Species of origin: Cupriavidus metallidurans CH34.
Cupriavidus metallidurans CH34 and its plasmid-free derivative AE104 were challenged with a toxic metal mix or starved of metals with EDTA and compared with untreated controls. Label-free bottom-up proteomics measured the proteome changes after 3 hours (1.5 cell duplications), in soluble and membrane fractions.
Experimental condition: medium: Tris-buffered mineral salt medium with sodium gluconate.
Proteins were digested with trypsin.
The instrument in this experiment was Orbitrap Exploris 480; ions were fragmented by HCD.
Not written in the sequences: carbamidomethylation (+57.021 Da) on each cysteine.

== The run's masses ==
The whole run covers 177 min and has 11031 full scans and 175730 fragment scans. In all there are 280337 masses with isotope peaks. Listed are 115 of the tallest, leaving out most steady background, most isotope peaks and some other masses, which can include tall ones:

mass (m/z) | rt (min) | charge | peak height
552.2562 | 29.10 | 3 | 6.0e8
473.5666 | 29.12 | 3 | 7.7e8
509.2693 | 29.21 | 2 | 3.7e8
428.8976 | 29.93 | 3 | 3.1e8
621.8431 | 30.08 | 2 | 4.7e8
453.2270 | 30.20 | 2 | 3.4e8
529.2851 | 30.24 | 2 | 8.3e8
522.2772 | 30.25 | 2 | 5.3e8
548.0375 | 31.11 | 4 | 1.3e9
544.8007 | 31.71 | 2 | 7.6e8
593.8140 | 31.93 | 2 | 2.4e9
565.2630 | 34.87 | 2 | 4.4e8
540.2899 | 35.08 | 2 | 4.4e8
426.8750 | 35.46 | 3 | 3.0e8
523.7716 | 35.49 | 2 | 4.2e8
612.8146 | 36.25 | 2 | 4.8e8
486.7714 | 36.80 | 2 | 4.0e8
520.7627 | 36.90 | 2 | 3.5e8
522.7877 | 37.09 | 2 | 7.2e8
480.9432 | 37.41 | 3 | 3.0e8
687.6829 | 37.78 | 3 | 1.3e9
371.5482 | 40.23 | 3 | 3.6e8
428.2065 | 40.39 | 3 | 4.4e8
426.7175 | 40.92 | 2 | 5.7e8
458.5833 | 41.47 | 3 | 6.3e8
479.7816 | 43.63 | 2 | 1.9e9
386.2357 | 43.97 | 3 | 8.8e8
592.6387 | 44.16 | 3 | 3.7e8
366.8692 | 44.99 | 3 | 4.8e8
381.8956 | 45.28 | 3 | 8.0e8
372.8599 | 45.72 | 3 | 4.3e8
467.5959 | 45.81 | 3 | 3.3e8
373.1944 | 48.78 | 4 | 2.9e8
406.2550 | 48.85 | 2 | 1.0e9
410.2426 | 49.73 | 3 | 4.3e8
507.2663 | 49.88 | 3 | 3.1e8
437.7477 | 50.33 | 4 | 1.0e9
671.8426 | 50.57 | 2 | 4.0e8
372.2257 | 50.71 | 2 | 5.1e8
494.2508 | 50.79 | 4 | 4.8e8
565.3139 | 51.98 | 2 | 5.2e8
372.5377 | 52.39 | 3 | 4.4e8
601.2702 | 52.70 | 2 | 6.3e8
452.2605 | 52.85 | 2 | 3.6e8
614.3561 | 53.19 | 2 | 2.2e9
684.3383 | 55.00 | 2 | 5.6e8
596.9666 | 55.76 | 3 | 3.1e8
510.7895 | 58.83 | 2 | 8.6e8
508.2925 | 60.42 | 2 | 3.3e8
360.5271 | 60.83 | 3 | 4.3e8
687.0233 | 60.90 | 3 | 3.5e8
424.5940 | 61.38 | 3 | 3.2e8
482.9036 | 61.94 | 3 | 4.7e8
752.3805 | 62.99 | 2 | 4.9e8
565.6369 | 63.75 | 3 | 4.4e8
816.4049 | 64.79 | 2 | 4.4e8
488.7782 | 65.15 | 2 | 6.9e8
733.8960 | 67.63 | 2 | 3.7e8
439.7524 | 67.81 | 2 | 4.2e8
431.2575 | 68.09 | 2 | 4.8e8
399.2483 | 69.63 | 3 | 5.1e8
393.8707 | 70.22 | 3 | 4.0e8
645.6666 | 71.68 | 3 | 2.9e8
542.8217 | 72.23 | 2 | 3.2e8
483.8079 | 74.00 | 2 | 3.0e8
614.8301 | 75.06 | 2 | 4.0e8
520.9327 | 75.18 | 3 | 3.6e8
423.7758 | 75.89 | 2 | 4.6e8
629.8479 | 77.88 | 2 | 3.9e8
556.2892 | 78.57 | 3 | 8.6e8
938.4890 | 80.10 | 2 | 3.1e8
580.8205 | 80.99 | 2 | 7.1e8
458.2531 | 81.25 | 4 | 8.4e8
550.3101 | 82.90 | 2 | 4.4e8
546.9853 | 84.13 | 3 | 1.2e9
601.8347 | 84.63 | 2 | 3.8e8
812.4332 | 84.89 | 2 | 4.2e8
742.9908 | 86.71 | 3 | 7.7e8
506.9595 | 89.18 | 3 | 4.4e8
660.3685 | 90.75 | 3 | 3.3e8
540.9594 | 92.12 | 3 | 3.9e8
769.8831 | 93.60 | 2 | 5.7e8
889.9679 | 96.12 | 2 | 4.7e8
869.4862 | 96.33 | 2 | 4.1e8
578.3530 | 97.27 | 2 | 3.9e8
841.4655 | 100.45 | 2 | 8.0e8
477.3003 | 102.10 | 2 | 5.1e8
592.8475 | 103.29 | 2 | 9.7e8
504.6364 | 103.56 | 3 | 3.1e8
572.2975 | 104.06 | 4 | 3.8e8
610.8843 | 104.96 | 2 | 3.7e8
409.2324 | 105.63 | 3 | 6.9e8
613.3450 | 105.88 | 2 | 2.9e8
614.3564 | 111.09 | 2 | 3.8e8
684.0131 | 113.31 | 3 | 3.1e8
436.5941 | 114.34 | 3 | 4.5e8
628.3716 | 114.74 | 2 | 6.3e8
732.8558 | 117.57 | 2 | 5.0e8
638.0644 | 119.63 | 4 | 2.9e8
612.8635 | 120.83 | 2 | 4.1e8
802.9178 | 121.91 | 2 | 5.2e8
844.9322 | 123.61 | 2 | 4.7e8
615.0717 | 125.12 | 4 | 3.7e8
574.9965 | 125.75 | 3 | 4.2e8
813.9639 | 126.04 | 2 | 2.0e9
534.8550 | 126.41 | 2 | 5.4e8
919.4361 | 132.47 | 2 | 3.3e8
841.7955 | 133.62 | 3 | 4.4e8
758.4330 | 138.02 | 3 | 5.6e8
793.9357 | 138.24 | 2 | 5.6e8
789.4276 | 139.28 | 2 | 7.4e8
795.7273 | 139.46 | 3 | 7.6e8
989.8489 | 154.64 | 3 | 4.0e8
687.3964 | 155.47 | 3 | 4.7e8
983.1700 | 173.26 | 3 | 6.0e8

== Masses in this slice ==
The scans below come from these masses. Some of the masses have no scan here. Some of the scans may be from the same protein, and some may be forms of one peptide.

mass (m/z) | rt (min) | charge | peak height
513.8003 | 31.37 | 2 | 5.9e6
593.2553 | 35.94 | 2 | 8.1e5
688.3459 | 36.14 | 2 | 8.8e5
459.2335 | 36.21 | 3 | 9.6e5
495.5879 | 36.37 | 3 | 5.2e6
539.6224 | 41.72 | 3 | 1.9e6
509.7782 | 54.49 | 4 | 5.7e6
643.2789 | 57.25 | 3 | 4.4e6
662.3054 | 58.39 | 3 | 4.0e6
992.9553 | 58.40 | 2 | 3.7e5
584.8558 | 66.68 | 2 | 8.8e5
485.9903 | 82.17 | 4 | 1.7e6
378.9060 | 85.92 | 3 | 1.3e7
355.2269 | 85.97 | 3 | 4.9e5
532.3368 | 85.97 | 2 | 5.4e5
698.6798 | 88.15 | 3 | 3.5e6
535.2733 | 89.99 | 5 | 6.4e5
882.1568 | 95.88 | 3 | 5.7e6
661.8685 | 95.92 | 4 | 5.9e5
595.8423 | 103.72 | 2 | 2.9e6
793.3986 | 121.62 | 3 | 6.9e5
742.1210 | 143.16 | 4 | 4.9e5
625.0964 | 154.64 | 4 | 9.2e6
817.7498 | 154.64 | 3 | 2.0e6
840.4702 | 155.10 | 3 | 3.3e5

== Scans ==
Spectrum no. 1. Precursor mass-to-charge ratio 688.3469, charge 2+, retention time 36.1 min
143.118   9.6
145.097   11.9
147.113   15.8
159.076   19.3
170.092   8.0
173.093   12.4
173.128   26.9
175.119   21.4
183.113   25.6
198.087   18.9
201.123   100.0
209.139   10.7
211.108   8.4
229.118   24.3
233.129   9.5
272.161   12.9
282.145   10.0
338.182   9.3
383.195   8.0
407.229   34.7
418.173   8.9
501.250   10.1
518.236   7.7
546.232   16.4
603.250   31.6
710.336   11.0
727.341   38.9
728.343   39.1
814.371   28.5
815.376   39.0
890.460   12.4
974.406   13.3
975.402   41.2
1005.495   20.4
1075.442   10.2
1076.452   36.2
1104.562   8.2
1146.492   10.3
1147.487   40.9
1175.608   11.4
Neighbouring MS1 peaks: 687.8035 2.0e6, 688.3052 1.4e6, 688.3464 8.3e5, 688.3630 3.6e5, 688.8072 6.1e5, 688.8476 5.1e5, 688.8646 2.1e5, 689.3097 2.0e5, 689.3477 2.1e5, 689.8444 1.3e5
Peak annotations: y1 +K at 147.11 | y3 +PY at 407.23 | b2 +SA at 159.08
First choice: SATGTDISHVPYK - 90%
Source protein: Extra-cytoplasmic solute receptor protein (bug, Q1LCI9)
Likely also present: EVATCSPEYYR [z=2] - y1 at 175.12 | b2 at 229.12 | y2 at 338.18 | y3 at 501.25 | y5 at 727.34 | y6 at 814.37 | y7 at 974.41 | y9 at 1146.49

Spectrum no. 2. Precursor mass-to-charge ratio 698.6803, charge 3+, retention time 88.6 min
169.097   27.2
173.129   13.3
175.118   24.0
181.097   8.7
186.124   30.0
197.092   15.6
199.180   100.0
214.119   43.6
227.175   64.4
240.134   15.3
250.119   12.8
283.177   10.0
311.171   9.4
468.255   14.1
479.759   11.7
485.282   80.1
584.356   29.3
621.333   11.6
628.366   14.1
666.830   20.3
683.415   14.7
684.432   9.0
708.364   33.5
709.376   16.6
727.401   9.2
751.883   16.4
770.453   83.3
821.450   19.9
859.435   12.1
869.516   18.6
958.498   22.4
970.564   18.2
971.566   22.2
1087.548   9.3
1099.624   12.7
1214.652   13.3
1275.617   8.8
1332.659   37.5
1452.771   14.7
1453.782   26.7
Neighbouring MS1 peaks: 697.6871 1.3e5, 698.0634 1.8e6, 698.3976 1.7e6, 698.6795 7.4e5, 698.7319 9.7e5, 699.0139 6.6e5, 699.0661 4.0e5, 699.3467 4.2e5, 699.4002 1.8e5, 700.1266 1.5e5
Peak annotations: y1 +R at 175.12 | y5 at 621.33 | y5++ at 311.17 | y6 +S at 708.36 | y7 +L at 821.45 | y8 +H at 958.50 | y8++ at 479.76 | y9 +E at 1087.55 | y11 +ST at 1275.62 | y12 +G at 1332.66 | y12++ at 666.83 | y14++ +GI at 751.88 | y17++ +GSA at 859.44 | b2 +VN at 214.12 | b2-NH3 at 197.09 | a2 at 186.12
First choice: VNYGSAGIGSTEHLSGELFR - 99%
Source protein: Extra-cytoplasmic solute receptor protein (bug, Q1LCI9)

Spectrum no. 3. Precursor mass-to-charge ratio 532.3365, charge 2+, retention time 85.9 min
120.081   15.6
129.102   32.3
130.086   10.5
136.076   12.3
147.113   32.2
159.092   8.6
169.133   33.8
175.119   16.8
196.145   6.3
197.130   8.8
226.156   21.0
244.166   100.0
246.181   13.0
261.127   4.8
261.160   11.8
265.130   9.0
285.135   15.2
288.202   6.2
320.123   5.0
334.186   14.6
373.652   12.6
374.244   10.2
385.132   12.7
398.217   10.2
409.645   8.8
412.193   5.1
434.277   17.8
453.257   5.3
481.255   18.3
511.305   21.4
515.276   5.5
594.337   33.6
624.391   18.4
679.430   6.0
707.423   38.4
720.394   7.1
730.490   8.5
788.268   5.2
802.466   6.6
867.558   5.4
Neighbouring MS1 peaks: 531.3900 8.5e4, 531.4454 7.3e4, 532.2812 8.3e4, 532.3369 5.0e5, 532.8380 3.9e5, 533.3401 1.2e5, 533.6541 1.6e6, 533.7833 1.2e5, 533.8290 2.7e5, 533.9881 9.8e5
Peak annotations: y1 +K at 147.11 | y2 +P at 244.17 | y6 at 730.49 | y7 +H at 867.56 | y7++ at 434.28 | b2 +PV at 197.13 | b3 +H at 334.19 | b4 +F at 481.26 | b5 +L at 594.34 | b6 +L at 707.42 | y1-H2O at 129.10 | y1-NH3 at 130.09 | y2-H2O at 226.16 | a2 at 169.13 | a6 at 679.43 | FL internal at 261.16 | HF internal at 285.14 | FLL internal at 374.24 | HFL internal at 398.22 | HFLL internal at 511.31 | F immonium at 120.08
First choice: PVHFLLIPK - 99%
Source protein: Diadenosine tetraphosphate (Ap4A) hydrolase or other HIT (Histidine triad) family hydrolase (Rmet_3238, Q1LIB6)

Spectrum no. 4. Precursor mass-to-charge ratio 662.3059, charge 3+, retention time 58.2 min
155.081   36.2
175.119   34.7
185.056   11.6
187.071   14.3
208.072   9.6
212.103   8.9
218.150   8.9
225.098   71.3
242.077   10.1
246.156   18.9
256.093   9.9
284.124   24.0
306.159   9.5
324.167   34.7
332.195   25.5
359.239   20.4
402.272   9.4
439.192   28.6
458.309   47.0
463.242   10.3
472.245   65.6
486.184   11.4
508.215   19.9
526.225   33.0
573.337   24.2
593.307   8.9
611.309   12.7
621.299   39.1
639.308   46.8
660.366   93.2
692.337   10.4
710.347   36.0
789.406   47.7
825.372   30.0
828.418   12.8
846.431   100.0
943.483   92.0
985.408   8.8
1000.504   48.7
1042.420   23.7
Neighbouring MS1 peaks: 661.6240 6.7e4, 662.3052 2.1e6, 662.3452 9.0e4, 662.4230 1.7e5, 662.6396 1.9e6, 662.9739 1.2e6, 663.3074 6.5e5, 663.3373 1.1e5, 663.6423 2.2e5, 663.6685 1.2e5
Peak annotations: y1 +R at 175.12 | y2 +A at 246.16 | y3 +L at 359.24 | y4 +V at 458.31 | y5 +D at 573.34 | y6 +S at 660.37 | y7 +E at 789.41 | y8 +G at 846.43 | y9 +P at 943.48 | y9++ at 472.25 | y10 +G at 1000.50 | b2 +SH at 225.10 | b3 +V at 324.17 | b4 +D at 439.19 | b5 +S at 526.23 | b6 +L at 639.31 | b7 +A at 710.35 | b8 +D at 825.37 | b9 +C at 985.41 | b10 +G at 1042.42 | y8-H2O at 828.42 | y9-H2O++ at 463.24 | b3-H2O at 306.16 | b5-H2O at 508.22 | b6-H2O at 621.30 | b7-H2O at 692.34 | GP internal at 155.08 | AD internal at 187.07 | GPG internal at 212.10 | PGE internal at 284.12 | PGESD internal at 486.18
First choice: SHVDSLADCGPGESDVLAR - 99%
Source protein: Diadenosine tetraphosphate (Ap4A) hydrolase or other HIT (Histidine triad) family hydrolase (Rmet_3238, Q1LIB6)

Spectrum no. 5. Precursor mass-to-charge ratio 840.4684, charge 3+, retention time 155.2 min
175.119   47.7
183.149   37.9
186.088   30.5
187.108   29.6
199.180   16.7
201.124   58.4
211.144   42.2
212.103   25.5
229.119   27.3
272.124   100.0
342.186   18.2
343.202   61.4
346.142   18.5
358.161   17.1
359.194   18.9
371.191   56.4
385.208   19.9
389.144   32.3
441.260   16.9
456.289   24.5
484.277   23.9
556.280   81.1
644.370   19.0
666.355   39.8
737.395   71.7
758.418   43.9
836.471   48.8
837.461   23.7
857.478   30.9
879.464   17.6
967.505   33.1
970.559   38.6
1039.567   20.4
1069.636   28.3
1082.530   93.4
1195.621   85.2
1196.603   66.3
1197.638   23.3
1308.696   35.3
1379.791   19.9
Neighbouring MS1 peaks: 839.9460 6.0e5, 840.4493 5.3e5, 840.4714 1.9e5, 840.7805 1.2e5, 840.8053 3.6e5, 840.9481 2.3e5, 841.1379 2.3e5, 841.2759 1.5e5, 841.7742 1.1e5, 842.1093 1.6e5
Peak annotations: y1 +R at 175.12 | y3 +PA at 343.20 | y4 +I at 456.29 | y6 +TS at 644.37 | y7 +N at 758.42 | y8 +V at 857.48 | y9 +L at 970.56 | y10 +V at 1069.64 | y13 +PNV at 1379.79 | b2 +DL at 229.12 | b3 +E at 358.16 | b10 at 1039.57 | a2 at 201.12
First choice: DLEPIGMVALTPNVVLVNTSIPAR - 99%
Source protein: Extra-cytoplasmic solute receptor protein (bug, Q1LCI9)
Likely also present: GVDVILDMVAGSYLAR [z=2] - b3 at 272.12 | b4 at 371.19 | b5 at 484.28 | y6 at 666.36 | y7 at 737.40 | y9 at 967.51 | y10 at 1082.53 | y12 at 1308.70

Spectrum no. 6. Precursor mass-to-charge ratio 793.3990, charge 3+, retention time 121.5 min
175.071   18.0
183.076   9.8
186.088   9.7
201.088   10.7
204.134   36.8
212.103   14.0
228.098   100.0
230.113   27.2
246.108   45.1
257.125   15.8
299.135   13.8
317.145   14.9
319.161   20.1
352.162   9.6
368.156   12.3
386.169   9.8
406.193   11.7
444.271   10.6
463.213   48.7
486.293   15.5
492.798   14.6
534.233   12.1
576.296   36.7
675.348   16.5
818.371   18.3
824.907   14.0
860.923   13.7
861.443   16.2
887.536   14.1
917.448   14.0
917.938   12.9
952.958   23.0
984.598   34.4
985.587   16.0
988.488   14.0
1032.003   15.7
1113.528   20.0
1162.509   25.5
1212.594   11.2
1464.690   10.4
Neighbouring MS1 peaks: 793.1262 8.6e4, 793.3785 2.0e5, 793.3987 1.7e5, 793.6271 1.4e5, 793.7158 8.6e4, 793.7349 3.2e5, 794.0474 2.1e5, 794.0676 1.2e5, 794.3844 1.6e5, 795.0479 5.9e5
Peak annotations: y3++ +FIK at 204.13 | y8 at 887.54 | y8++ at 444.27 | y9 +P at 984.60 | y9++ at 492.80 | b4 at 534.23 | b7 +QGV at 818.37 | b11 at 1162.51 | TAG-H2O internal at 212.10 | TAG internal at 230.11
First choice: RFDDQGVTAGDMTPPQLAAFIK - 90%
Source protein: Extra-cytoplasmic solute receptor protein (bug, Q1LCI9)

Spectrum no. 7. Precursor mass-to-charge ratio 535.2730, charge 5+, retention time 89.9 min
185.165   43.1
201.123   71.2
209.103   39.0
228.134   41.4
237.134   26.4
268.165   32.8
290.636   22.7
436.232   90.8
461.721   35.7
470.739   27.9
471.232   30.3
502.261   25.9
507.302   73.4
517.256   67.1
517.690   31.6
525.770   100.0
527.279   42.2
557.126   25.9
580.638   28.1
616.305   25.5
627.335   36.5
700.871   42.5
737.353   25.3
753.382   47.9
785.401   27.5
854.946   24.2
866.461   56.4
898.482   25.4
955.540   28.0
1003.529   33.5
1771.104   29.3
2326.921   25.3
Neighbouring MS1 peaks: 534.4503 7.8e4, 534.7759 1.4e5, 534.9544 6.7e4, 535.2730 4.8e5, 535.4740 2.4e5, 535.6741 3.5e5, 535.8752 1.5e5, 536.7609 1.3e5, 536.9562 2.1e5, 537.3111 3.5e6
Peak annotations: y5 at 517.26 | y7 +HV at 753.38 | y8 +I at 866.46 | y9 +H at 1003.53 | y9++ at 502.26 | y11++ +HL at 627.34 | y12++ +F at 700.87 | b2 +TV at 201.12
First choice: TVINTGTDGGQEVFHLHIHVMGGPR - 90%
Source protein: Diadenosine tetraphosphate (Ap4A) hydrolase or other HIT (Histidine triad) family hydrolase (Rmet_3238, Q1LIB6)

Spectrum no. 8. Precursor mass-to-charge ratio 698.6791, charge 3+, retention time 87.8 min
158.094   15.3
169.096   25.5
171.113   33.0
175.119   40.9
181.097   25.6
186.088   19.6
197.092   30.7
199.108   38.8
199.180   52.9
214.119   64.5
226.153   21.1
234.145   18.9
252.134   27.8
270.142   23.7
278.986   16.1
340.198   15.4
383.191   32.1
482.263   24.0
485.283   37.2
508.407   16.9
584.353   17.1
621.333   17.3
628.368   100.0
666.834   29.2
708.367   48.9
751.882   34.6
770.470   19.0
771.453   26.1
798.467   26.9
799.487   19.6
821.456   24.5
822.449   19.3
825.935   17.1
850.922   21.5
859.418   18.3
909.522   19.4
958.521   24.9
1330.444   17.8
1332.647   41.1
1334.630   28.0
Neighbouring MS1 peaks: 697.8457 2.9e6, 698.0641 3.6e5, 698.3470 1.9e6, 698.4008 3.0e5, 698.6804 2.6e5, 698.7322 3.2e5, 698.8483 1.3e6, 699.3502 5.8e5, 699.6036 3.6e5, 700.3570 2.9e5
The same precursor as scan 2. Shared peaks include scan 2's y1, y5, y6, y7, y12, y12++, y14++ and y17++.
Peak annotations: y1 +R at 175.12 | y5 at 621.33 | y6 +S at 708.37 | y7 +L at 821.46 | y8 +H at 958.52 | y12 at 1332.65 | y12++ at 666.83 | y14++ +GI at 751.88 | y17++ +GSA at 859.42 | b2 +VN at 214.12 | y1-NH3 at 158.09 | y17-NH3++ at 850.92 | b2-NH3 at 197.09
First choice: VNYGSAGIGSTEHLSGELFR - 90%
Source protein: Extra-cytoplasmic solute receptor protein (bug, Q1LCI9)

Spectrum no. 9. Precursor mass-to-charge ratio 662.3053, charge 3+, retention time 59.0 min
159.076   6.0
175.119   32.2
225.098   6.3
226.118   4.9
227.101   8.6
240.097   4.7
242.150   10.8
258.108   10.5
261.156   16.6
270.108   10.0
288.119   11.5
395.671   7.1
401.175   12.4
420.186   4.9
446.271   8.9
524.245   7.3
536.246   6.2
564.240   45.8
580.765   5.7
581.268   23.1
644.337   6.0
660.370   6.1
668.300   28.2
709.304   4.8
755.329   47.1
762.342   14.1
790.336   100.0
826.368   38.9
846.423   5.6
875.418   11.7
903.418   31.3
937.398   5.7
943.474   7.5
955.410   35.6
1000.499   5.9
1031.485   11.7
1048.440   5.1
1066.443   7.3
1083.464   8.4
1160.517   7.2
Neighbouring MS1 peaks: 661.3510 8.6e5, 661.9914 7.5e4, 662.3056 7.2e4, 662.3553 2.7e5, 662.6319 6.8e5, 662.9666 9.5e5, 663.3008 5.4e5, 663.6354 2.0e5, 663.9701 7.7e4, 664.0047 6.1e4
Same precursor as scan 4. Recurring here: that scan's b2, y1, y6, y8, y9 and y10.
Peak annotations: y1 +R at 175.12 | y6 at 660.37 | y8 +GE at 846.42 | y9 +P at 943.47 | y10 +G at 1000.50 | y11 +C at 1160.52 | y11++ at 580.77 | b2 +SH at 225.10
First choice: SHVDSLADCGPGESDVLAR - 90%
Source protein: Diadenosine tetraphosphate (Ap4A) hydrolase or other HIT (Histidine triad) family hydrolase (Rmet_3238, Q1LIB6)

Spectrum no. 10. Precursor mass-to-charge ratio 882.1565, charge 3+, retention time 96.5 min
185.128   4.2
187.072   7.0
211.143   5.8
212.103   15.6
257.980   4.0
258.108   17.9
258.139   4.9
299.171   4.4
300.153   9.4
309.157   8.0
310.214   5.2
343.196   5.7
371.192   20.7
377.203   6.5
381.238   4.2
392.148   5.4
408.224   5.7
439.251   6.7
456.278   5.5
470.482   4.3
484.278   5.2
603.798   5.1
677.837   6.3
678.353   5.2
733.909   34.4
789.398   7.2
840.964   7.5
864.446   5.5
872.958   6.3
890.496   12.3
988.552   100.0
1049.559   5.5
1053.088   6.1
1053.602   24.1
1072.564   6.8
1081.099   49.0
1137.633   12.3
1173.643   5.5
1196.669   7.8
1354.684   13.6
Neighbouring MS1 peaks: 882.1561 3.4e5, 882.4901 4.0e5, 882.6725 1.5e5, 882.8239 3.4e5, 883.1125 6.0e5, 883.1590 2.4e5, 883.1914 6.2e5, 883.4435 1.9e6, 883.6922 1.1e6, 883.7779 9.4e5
Peak annotations: y14 at 1196.67 | y16++ +NR at 733.91 | y18++ +VD at 840.96 | y19++ +V at 890.50 | y21++ +PV at 988.55 | y23++ +GQ at 1081.10 | y24++ +L at 1137.63 | b3 +LGE at 300.15 | b4 +A at 371.19 | b5 +L at 484.28 | y23-NH3++ at 1072.56 | b23-H2O++ at 1049.56 | a4 at 343.20 | a5 at 456.28 | AL internal at 185.13 | GE internal at 187.07 | GEA internal at 258.11 | LGQ internal at 299.17
First choice: LGEALGQPVVVDNRPGAGGTIGGALVAR - 90%
Source protein: Extra-cytoplasmic solute receptor protein (bug, Q1LCI9)

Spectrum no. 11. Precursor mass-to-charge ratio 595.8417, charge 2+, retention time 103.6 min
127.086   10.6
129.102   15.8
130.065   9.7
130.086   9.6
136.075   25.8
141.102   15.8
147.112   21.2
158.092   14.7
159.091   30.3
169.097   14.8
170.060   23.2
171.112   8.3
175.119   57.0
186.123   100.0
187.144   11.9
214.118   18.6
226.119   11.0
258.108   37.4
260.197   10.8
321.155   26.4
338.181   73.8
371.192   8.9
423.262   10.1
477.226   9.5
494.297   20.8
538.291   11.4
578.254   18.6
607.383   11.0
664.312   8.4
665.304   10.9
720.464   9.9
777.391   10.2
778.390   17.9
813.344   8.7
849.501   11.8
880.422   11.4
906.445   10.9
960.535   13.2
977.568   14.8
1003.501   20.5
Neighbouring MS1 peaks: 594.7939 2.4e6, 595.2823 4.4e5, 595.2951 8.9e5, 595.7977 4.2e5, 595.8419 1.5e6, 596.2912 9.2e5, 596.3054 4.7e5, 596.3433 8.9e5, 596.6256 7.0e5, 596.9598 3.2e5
Peak annotations: y1 +K at 147.11 | y2 +I at 260.20 | y3 +Y at 423.26 | y4 +A at 494.30 | y5 +I at 607.38 | y6 +L at 720.46 | y7 +E at 849.50 | y8 +Q at 977.57 | b2 +NV at 214.12 | y1-H2O at 129.10 | y1-NH3 at 130.09 | y8-NH3 at 960.54 | a2 at 186.12 | QEL internal at 371.19 | Y immonium at 136.08
First choice: NVQELIAYIK - 99%
Source protein: Extra-cytoplasmic solute receptor protein (bug, Q1LCI9)

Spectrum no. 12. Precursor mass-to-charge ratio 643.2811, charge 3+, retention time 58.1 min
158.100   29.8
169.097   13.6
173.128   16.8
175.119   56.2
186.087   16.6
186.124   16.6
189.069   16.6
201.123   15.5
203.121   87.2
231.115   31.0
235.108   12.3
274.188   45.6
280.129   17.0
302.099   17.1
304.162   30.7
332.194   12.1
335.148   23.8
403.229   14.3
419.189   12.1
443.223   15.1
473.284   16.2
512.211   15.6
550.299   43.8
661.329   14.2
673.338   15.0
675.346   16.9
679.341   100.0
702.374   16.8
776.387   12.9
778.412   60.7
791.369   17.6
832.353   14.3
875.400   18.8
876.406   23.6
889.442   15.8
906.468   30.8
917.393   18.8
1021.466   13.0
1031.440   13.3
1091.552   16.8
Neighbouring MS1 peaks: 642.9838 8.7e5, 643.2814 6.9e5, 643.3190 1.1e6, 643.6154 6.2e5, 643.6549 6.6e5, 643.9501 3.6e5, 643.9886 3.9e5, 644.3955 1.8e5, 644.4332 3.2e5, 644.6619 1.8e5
Peak annotations: no assignments
First choice: unassigned

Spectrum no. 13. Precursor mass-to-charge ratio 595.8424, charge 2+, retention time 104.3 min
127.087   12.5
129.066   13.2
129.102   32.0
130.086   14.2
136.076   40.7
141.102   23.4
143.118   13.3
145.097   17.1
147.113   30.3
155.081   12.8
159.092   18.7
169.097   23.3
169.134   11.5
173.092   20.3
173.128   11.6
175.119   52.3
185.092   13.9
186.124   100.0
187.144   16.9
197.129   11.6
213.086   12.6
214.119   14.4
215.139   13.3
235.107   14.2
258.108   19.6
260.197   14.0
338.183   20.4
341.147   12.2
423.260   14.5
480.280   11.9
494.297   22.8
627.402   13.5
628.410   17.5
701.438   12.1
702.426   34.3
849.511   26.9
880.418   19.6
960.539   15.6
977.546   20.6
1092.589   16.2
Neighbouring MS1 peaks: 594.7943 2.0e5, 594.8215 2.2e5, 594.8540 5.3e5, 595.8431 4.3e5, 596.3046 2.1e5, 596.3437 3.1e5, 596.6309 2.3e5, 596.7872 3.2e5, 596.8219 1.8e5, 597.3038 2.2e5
The same precursor as scan 11. The peaks in common include that scan's b2, y1, y2, y3, y4 and y7.
Peak annotations: y1 +K at 147.11 | y2 +I at 260.20 | y3 +Y at 423.26 | y4 +A at 494.30 | y7 +ELI at 849.51 | b2 +NV at 214.12 | y1-H2O at 129.10 | y1-NH3 at 130.09 | y8-NH3 at 960.54 | y8-H2O++ at 480.28 | a2 at 186.12 | Y immonium at 136.08
First choice: NVQELIAYIK - 99%
Source protein: Extra-cytoplasmic solute receptor protein (bug, Q1LCI9)

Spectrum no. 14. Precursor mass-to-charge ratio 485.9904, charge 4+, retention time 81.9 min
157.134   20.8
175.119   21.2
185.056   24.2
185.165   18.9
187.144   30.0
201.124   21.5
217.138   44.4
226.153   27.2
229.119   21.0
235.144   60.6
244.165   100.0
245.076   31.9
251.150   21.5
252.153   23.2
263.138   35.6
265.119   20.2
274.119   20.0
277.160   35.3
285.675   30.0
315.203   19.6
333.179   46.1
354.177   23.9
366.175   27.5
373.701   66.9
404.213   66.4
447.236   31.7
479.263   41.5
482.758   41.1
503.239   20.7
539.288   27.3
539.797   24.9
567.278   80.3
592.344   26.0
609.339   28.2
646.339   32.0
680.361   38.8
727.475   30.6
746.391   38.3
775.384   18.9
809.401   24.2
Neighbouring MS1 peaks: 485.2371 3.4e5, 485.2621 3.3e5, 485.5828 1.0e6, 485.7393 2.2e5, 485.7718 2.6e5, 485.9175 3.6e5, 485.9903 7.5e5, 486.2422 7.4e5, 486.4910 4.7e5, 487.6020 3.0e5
Peak annotations: y2 +PK at 244.17 | y5 +DIH at 609.34 | y6 +H at 746.39 | y6++ at 373.70 | y7++ +F at 447.24 | y8++ +A at 482.76 | y9++ +L at 539.29 | y13++ at 775.38 | b2 +VY at 263.14 | y2-H2O at 226.15 | a2 at 235.14 | HDI internal at 366.18 | HDIH internal at 503.24
First choice: VYEDEDLLAFHDIHPK - 99%
Source protein: Diadenosine tetraphosphate (Ap4A) hydrolase or other HIT (Histidine triad) family hydrolase (Rmet_3238, Q1LIB6)

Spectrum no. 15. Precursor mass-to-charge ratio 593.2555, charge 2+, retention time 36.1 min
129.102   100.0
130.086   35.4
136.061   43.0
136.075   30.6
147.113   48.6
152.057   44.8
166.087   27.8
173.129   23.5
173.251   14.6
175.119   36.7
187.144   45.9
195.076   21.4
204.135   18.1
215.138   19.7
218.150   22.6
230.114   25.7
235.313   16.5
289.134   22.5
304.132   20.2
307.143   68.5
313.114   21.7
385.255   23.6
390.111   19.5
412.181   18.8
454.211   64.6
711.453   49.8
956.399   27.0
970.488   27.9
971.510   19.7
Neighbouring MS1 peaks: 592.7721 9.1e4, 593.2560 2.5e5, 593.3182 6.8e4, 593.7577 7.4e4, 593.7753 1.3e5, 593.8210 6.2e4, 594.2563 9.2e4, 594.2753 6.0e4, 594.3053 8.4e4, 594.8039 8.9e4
Peak annotations: y1 +K at 147.11 | y2 +C at 307.14 | y3 +F at 454.21 | y7 at 956.40 | b2 +TQ at 230.11 | y1-H2O at 129.10 | y1-NH3 at 130.09 | y2-H2O at 289.13 | DNC internal at 390.11
First choice: TQDNCIFCK - 85%
Source protein: Diadenosine tetraphosphate (Ap4A) hydrolase or other HIT (Histidine triad) family hydrolase (Rmet_3238, Q1LIB6)

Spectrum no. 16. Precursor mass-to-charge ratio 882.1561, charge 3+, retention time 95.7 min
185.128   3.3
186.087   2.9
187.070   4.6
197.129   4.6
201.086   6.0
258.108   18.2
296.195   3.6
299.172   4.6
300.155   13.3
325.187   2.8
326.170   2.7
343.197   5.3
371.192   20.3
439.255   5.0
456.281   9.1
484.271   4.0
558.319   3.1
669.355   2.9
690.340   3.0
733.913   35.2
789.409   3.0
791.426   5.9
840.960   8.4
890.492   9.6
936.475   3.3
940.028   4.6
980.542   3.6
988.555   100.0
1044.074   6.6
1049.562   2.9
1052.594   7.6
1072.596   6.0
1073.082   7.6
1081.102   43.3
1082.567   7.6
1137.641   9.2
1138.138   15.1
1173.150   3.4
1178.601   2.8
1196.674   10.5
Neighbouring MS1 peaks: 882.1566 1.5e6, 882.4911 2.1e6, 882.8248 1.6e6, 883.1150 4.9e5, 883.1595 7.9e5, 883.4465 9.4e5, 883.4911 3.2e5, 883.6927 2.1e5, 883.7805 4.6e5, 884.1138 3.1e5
Same precursor as scan 10. The peaks in common include that scan's b4, y14, y16++, y18++, y19++, y21++, y23++ and y24++.
Peak annotations: y14 at 1196.67 | y16++ +NR at 733.91 | y17++ +D at 791.43 | y18++ +V at 840.96 | y19++ +V at 890.49 | y20++ +V at 940.03 | y21++ +P at 988.56 | y22++ +Q at 1052.59 | y23++ +G at 1081.10 | y24++ +L at 1137.64 | y25++ +A at 1173.15 | b3 +LGE at 300.16 | b4 +A at 371.19 | b7 +LGQ at 669.36 | y22-NH3++ at 1044.07 | b20-NH3++ at 936.48 | b23-H2O++ at 1049.56 | a4 at 343.20 | AL internal at 185.13 | GQ internal at 186.09 | GE internal at 187.07 | PV internal at 197.13 | EA internal at 201.09 | GEA internal at 258.11 | PVV internal at 296.20 | LGQ internal at 299.17 | QPV internal at 325.19 | y24++ isotope at 1138.14
First choice: LGEALGQPVVVDNRPGAGGTIGGALVAR - 90%
Source protein: Extra-cytoplasmic solute receptor protein (bug, Q1LCI9)

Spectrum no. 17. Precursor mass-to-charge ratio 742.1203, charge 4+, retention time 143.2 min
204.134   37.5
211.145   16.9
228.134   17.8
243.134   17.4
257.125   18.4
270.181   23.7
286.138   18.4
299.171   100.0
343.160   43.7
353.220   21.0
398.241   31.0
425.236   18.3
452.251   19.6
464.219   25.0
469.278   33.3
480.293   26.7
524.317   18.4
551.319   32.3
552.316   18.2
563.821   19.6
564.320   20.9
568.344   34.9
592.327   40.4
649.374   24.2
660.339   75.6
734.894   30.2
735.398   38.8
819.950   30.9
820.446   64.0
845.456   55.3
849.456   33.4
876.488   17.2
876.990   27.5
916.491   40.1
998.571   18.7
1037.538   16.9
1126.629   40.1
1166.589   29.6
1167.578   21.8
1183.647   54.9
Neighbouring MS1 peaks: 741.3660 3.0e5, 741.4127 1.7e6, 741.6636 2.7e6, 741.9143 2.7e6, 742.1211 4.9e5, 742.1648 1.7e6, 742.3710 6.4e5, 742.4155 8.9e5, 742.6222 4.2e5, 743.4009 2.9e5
Peak annotations: y4 at 480.29 | y8 at 849.46 | y8++ at 425.24 | y10 +TS at 1037.54 | y11 +E at 1166.59 | y19+++ at 660.34
First choice: GGAPMMTDLIAGQIQMAIETSPSANPHVK - 60%
Source protein: Extra-cytoplasmic solute receptor protein (bug, Q1LCI9), if the peptide is right

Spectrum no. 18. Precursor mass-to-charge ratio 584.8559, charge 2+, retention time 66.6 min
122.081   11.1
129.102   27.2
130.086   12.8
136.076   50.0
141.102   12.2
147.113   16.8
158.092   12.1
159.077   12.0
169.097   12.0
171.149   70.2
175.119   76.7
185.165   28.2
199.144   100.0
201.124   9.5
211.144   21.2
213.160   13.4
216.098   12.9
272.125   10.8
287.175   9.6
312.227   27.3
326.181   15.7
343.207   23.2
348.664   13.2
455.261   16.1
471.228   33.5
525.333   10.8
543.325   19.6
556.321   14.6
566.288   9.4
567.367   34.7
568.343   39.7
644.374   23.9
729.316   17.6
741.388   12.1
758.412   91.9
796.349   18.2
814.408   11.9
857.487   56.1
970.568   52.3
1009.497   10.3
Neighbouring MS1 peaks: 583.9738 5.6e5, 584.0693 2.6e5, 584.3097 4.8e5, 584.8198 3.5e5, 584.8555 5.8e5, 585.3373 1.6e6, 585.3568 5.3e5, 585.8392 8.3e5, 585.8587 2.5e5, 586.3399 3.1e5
Relative to scan 5, the neutral mass is about 1350.69 Da lighter. Shared peaks include scan 5's y1, y3, y6, y7, y8 and y9.
Peak annotations: y1 +R at 175.12 | y3 +PA at 343.21 | y5 +SI at 543.33 | y6 +T at 644.37 | y7 +N at 758.41 | y8 +V at 857.49 | y9 +L at 970.57 | b2 +VV at 199.14 | b3 +L at 312.23 | b5 +VN at 525.33 | y1-NH3 at 158.09 | y3-NH3 at 326.18 | y7-NH3 at 741.39 | a2 at 171.15 | PA-CO internal at 141.10 | PA internal at 169.10 | VL-CO internal at 185.17 | SI internal at 201.12 | IP internal at 211.14 | VL internal at 213.16 | NT internal at 216.10
First choice: VVLVNTSIPAR - 99%
Source protein: Extra-cytoplasmic solute receptor protein (bug, Q1LCI9)

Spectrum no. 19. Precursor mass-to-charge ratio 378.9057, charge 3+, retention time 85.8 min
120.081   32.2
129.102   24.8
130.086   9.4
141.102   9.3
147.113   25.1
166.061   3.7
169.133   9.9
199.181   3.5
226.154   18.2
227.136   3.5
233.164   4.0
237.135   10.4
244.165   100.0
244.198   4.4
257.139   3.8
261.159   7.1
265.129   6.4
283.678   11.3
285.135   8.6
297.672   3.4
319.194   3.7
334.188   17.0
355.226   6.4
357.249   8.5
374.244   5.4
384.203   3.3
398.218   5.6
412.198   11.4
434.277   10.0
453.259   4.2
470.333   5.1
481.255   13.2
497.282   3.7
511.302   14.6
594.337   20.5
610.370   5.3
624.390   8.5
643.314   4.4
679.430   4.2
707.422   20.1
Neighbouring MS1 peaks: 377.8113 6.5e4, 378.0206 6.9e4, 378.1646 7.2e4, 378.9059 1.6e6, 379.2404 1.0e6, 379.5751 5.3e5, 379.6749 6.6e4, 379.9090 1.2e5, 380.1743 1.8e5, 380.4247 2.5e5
Against scan 3, the neutral mass is about 71.04 Da heavier. The peaks in common include that scan's y1, y2 and y7++.
Peak annotations: y1 +K at 147.11 | y2 +P at 244.17 | y3 +I at 357.25 | y4 +L at 470.33 | y7++ +HFL at 434.28 | y9+++ +PV at 355.23 | y1-H2O at 129.10 | y1-NH3 at 130.09 | y2-H2O at 226.15 | y2-NH3 at 227.14 | a2 at 141.10 | FL-CO internal at 233.16 | VH internal at 237.14 | HF-CO internal at 257.14 | FL internal at 261.16 | HF internal at 285.14 | PVH internal at 334.19 | FLL internal at 374.24 | VHF internal at 384.20 | HFL internal at 398.22 | PVHF internal at 481.26 | HFLL internal at 511.30 | PVHFL internal at 594.34 | PVHFLL internal at 707.42 | F immonium at 120.08
First choice: APVHFLLIPK - 99%
Source protein: Diadenosine tetraphosphate (Ap4A) hydrolase or other HIT (Histidine triad) family hydrolase (Rmet_3238, Q1LIB6)

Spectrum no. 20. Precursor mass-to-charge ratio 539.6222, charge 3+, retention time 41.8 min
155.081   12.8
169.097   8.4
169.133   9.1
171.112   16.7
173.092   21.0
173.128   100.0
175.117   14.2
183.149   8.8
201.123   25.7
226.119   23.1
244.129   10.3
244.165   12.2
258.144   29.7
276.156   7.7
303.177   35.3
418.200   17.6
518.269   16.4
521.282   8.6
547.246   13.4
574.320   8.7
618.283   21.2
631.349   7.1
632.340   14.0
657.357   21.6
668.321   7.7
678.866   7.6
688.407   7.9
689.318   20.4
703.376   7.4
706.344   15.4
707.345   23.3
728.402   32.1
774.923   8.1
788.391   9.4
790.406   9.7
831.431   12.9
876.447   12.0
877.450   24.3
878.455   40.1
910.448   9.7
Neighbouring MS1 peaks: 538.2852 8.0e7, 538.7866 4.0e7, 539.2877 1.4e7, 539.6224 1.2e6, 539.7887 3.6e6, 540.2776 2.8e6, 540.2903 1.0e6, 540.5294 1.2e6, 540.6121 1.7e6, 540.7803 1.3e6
Peak annotations: y1 +R at 175.12 | y6 at 632.34 | y7 +A at 703.38 | y8 +S at 790.41
First choice: ARTANGLAASASGIAER via the M+1 peak - 30%; else LQNIMKLRDSGDAR - 30%

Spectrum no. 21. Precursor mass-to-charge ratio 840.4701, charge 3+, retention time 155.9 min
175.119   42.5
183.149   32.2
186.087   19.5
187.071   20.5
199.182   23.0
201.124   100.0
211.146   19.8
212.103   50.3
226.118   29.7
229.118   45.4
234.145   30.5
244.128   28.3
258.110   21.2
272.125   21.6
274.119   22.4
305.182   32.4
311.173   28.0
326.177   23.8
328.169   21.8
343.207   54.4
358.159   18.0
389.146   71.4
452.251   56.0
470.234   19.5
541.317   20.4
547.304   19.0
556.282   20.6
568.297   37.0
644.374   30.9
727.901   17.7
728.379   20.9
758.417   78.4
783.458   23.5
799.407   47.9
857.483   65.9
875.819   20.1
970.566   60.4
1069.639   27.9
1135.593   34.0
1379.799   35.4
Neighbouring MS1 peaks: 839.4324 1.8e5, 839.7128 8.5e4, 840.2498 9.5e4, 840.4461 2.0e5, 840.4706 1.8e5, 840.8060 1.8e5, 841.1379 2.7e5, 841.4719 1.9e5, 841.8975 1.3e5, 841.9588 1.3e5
Same precursor as scan 5. The peaks in common include that scan's y1, y3, y6, y7, y8, y9, y10 and y13.
Peak annotations: y1 +R at 175.12 | y3 +PA at 343.21 | y6 +TSI at 644.37 | y7 +N at 758.42 | y8 +V at 857.48 | y9 +L at 970.57 | y10 +V at 1069.64 | y13 +PNV at 1379.80 | b2 +DL at 229.12 | b3 +E at 358.16 | b5 +PI at 568.30 | a2 at 201.12 | PI-CO internal at 183.15 | PI internal at 211.15 | PN internal at 212.10 | PNV internal at 311.17
First choice: DLEPIGMVALTPNVVLVNTSIPAR - 90%
Source protein: Extra-cytoplasmic solute receptor protein (bug, Q1LCI9)

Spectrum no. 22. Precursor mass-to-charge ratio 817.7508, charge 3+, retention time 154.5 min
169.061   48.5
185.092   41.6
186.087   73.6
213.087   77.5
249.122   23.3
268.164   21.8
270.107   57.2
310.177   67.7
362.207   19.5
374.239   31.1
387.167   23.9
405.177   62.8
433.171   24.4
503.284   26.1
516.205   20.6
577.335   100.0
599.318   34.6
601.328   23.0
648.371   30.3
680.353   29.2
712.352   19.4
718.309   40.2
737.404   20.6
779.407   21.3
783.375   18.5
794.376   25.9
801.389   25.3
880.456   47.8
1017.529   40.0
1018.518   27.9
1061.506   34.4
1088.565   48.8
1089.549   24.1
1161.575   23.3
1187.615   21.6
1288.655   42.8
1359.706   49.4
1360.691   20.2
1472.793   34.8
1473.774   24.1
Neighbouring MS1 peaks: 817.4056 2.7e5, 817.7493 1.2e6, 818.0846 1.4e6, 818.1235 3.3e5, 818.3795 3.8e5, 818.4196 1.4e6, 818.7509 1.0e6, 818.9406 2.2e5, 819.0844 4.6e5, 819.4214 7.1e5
Peak annotations: y2 +YK at 310.18 | y5 +PGI at 577.34 | y6 +A at 648.37 | y7 +M at 779.41 | y8 +T at 880.46 | y9 +H at 1017.53 | y10 +A at 1088.57 | y11 +V at 1187.62 | y12 +T at 1288.66 | y13 +A at 1359.71 | y13++ at 680.35 | y14 +L at 1472.79 | b2 +AN at 186.09 | y19-H2O++ at 1018.52 | b2-NH3 at 169.06 | PD-CO internal at 185.09 | PD internal at 213.09 | TF internal at 249.12 | PGI internal at 268.16 | PDG internal at 270.11 | TFL internal at 362.21 | PDGY internal at 433.17
First choice: ANPDGYTFLLATVAHTMAPGIYK - 99%
Source protein: Extra-cytoplasmic solute receptor protein (bug, Q1LCI9)

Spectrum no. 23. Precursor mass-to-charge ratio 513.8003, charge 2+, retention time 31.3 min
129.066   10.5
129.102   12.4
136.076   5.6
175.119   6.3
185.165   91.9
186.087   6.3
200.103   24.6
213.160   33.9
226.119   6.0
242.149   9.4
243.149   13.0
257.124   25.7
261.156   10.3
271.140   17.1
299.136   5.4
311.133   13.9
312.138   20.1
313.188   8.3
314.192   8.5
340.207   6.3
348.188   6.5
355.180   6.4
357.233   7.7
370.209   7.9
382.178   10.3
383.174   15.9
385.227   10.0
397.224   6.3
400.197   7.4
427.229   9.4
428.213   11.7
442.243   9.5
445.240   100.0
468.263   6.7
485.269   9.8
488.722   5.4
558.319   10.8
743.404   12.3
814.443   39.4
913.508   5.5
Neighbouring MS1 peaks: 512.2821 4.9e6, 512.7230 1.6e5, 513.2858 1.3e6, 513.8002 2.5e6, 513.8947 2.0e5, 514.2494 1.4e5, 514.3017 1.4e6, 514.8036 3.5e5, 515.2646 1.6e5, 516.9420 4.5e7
Peak annotations: y2 +NK at 261.16 | y3 +S at 348.19 | y4 +P at 445.24 | y5 +I at 558.32 | y7 +GQ at 743.40 | y8 +A at 814.44 | y9 +V at 913.51 | b2 +IV at 213.16 | y1-H2O at 129.10 | y4-H2O at 427.23 | y4-NH3 at 428.21 | a2 at 185.17 | AG internal at 129.07 | GQ internal at 186.09 | QI internal at 242.15 | AGQ internal at 257.12 | PSN internal at 299.14 | AGQI internal at 370.21
First choice: IVAGQIPSNK - 99%
Source protein: Diadenosine tetraphosphate (Ap4A) hydrolase or other HIT (Histidine triad) family hydrolase (Rmet_3238, Q1LIB6)

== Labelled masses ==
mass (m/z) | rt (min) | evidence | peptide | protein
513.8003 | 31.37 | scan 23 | IVAGQIPSNK | Diadenosine tetraphosphate (Ap4A) hydrolase or other HIT (Histidine triad) family hydrolase (Q1LIB6)
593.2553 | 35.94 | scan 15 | TQDNCIFCK | Diadenosine tetraphosphate (Ap4A) hydrolase or other HIT (Histidine triad) family hydrolase (Q1LIB6)
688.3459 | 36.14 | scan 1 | SATGTDISHVPYK | bug
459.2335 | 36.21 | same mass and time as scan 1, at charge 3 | SATGTDISHVPYK | bug
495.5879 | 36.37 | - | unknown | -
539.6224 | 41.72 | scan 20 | ARTANGLAASASGIAER via the M+1 peak (only a guess) | -
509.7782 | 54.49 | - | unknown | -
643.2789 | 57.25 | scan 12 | unknown | -
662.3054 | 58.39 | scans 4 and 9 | SHVDSLADCGPGESDVLAR | Diadenosine tetraphosphate (Ap4A) hydrolase or other HIT (Histidine triad) family hydrolase (Q1LIB6)
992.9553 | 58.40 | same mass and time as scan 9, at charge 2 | SHVDSLADCGPGESDVLAR | Diadenosine tetraphosphate (Ap4A) hydrolase or other HIT (Histidine triad) family hydrolase (Q1LIB6)
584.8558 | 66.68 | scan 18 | VVLVNTSIPAR | bug
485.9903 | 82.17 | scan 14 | VYEDEDLLAFHDIHPK | Diadenosine tetraphosphate (Ap4A) hydrolase or other HIT (Histidine triad) family hydrolase (Q1LIB6)
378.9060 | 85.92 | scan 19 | APVHFLLIPK | Diadenosine tetraphosphate (Ap4A) hydrolase or other HIT (Histidine triad) family hydrolase (Q1LIB6)
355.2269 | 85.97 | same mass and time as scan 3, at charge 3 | PVHFLLIPK | Diadenosine tetraphosphate (Ap4A) hydrolase or other HIT (Histidine triad) family hydrolase (Q1LIB6)
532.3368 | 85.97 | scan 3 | PVHFLLIPK | Diadenosine tetraphosphate (Ap4A) hydrolase or other HIT (Histidine triad) family hydrolase (Q1LIB6)
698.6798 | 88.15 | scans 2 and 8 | VNYGSAGIGSTEHLSGELFR | bug
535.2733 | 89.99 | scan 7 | TVINTGTDGGQEVFHLHIHVMGGPR | Diadenosine tetraphosphate (Ap4A) hydrolase or other HIT (Histidine triad) family hydrolase (Q1LIB6)
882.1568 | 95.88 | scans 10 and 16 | LGEALGQPVVVDNRPGAGGTIGGALVAR | bug
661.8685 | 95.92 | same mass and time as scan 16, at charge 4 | LGEALGQPVVVDNRPGAGGTIGGALVAR | bug
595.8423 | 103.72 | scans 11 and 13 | NVQELIAYIK | bug
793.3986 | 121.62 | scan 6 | RFDDQGVTAGDMTPPQLAAFIK | bug
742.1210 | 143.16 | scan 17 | GGAPMMTDLIAGQIQMAIETSPSANPHVK (uncertain) | bug, if the peptide is right
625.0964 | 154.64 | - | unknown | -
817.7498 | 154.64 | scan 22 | ANPDGYTFLLATVAHTMAPGIYK | bug
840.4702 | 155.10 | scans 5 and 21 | DLEPIGMVALTPNVVLVNTSIPAR | bug

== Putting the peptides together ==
- Scans 1, 2, 5, 6, 8, 10, 11, 13, 16, 18, 21 and 22: 8 peptides of Extra-cytoplasmic solute receptor protein (bug, Q1LCI9). These scans cover residues 63-113, 122-155, 161-193 and 292-313 of its 331 residues. Scan 17 may belong here too.
- Scans 3, 4, 7, 9, 14, 15, 19 and 23: 7 peptides of Diadenosine tetraphosphate (Ap4A) hydrolase or other HIT (Histidine triad) family hydrolase (Rmet_3238, Q1LIB6). These scans cover residues 3-66 and 86-110 of its 118 residues.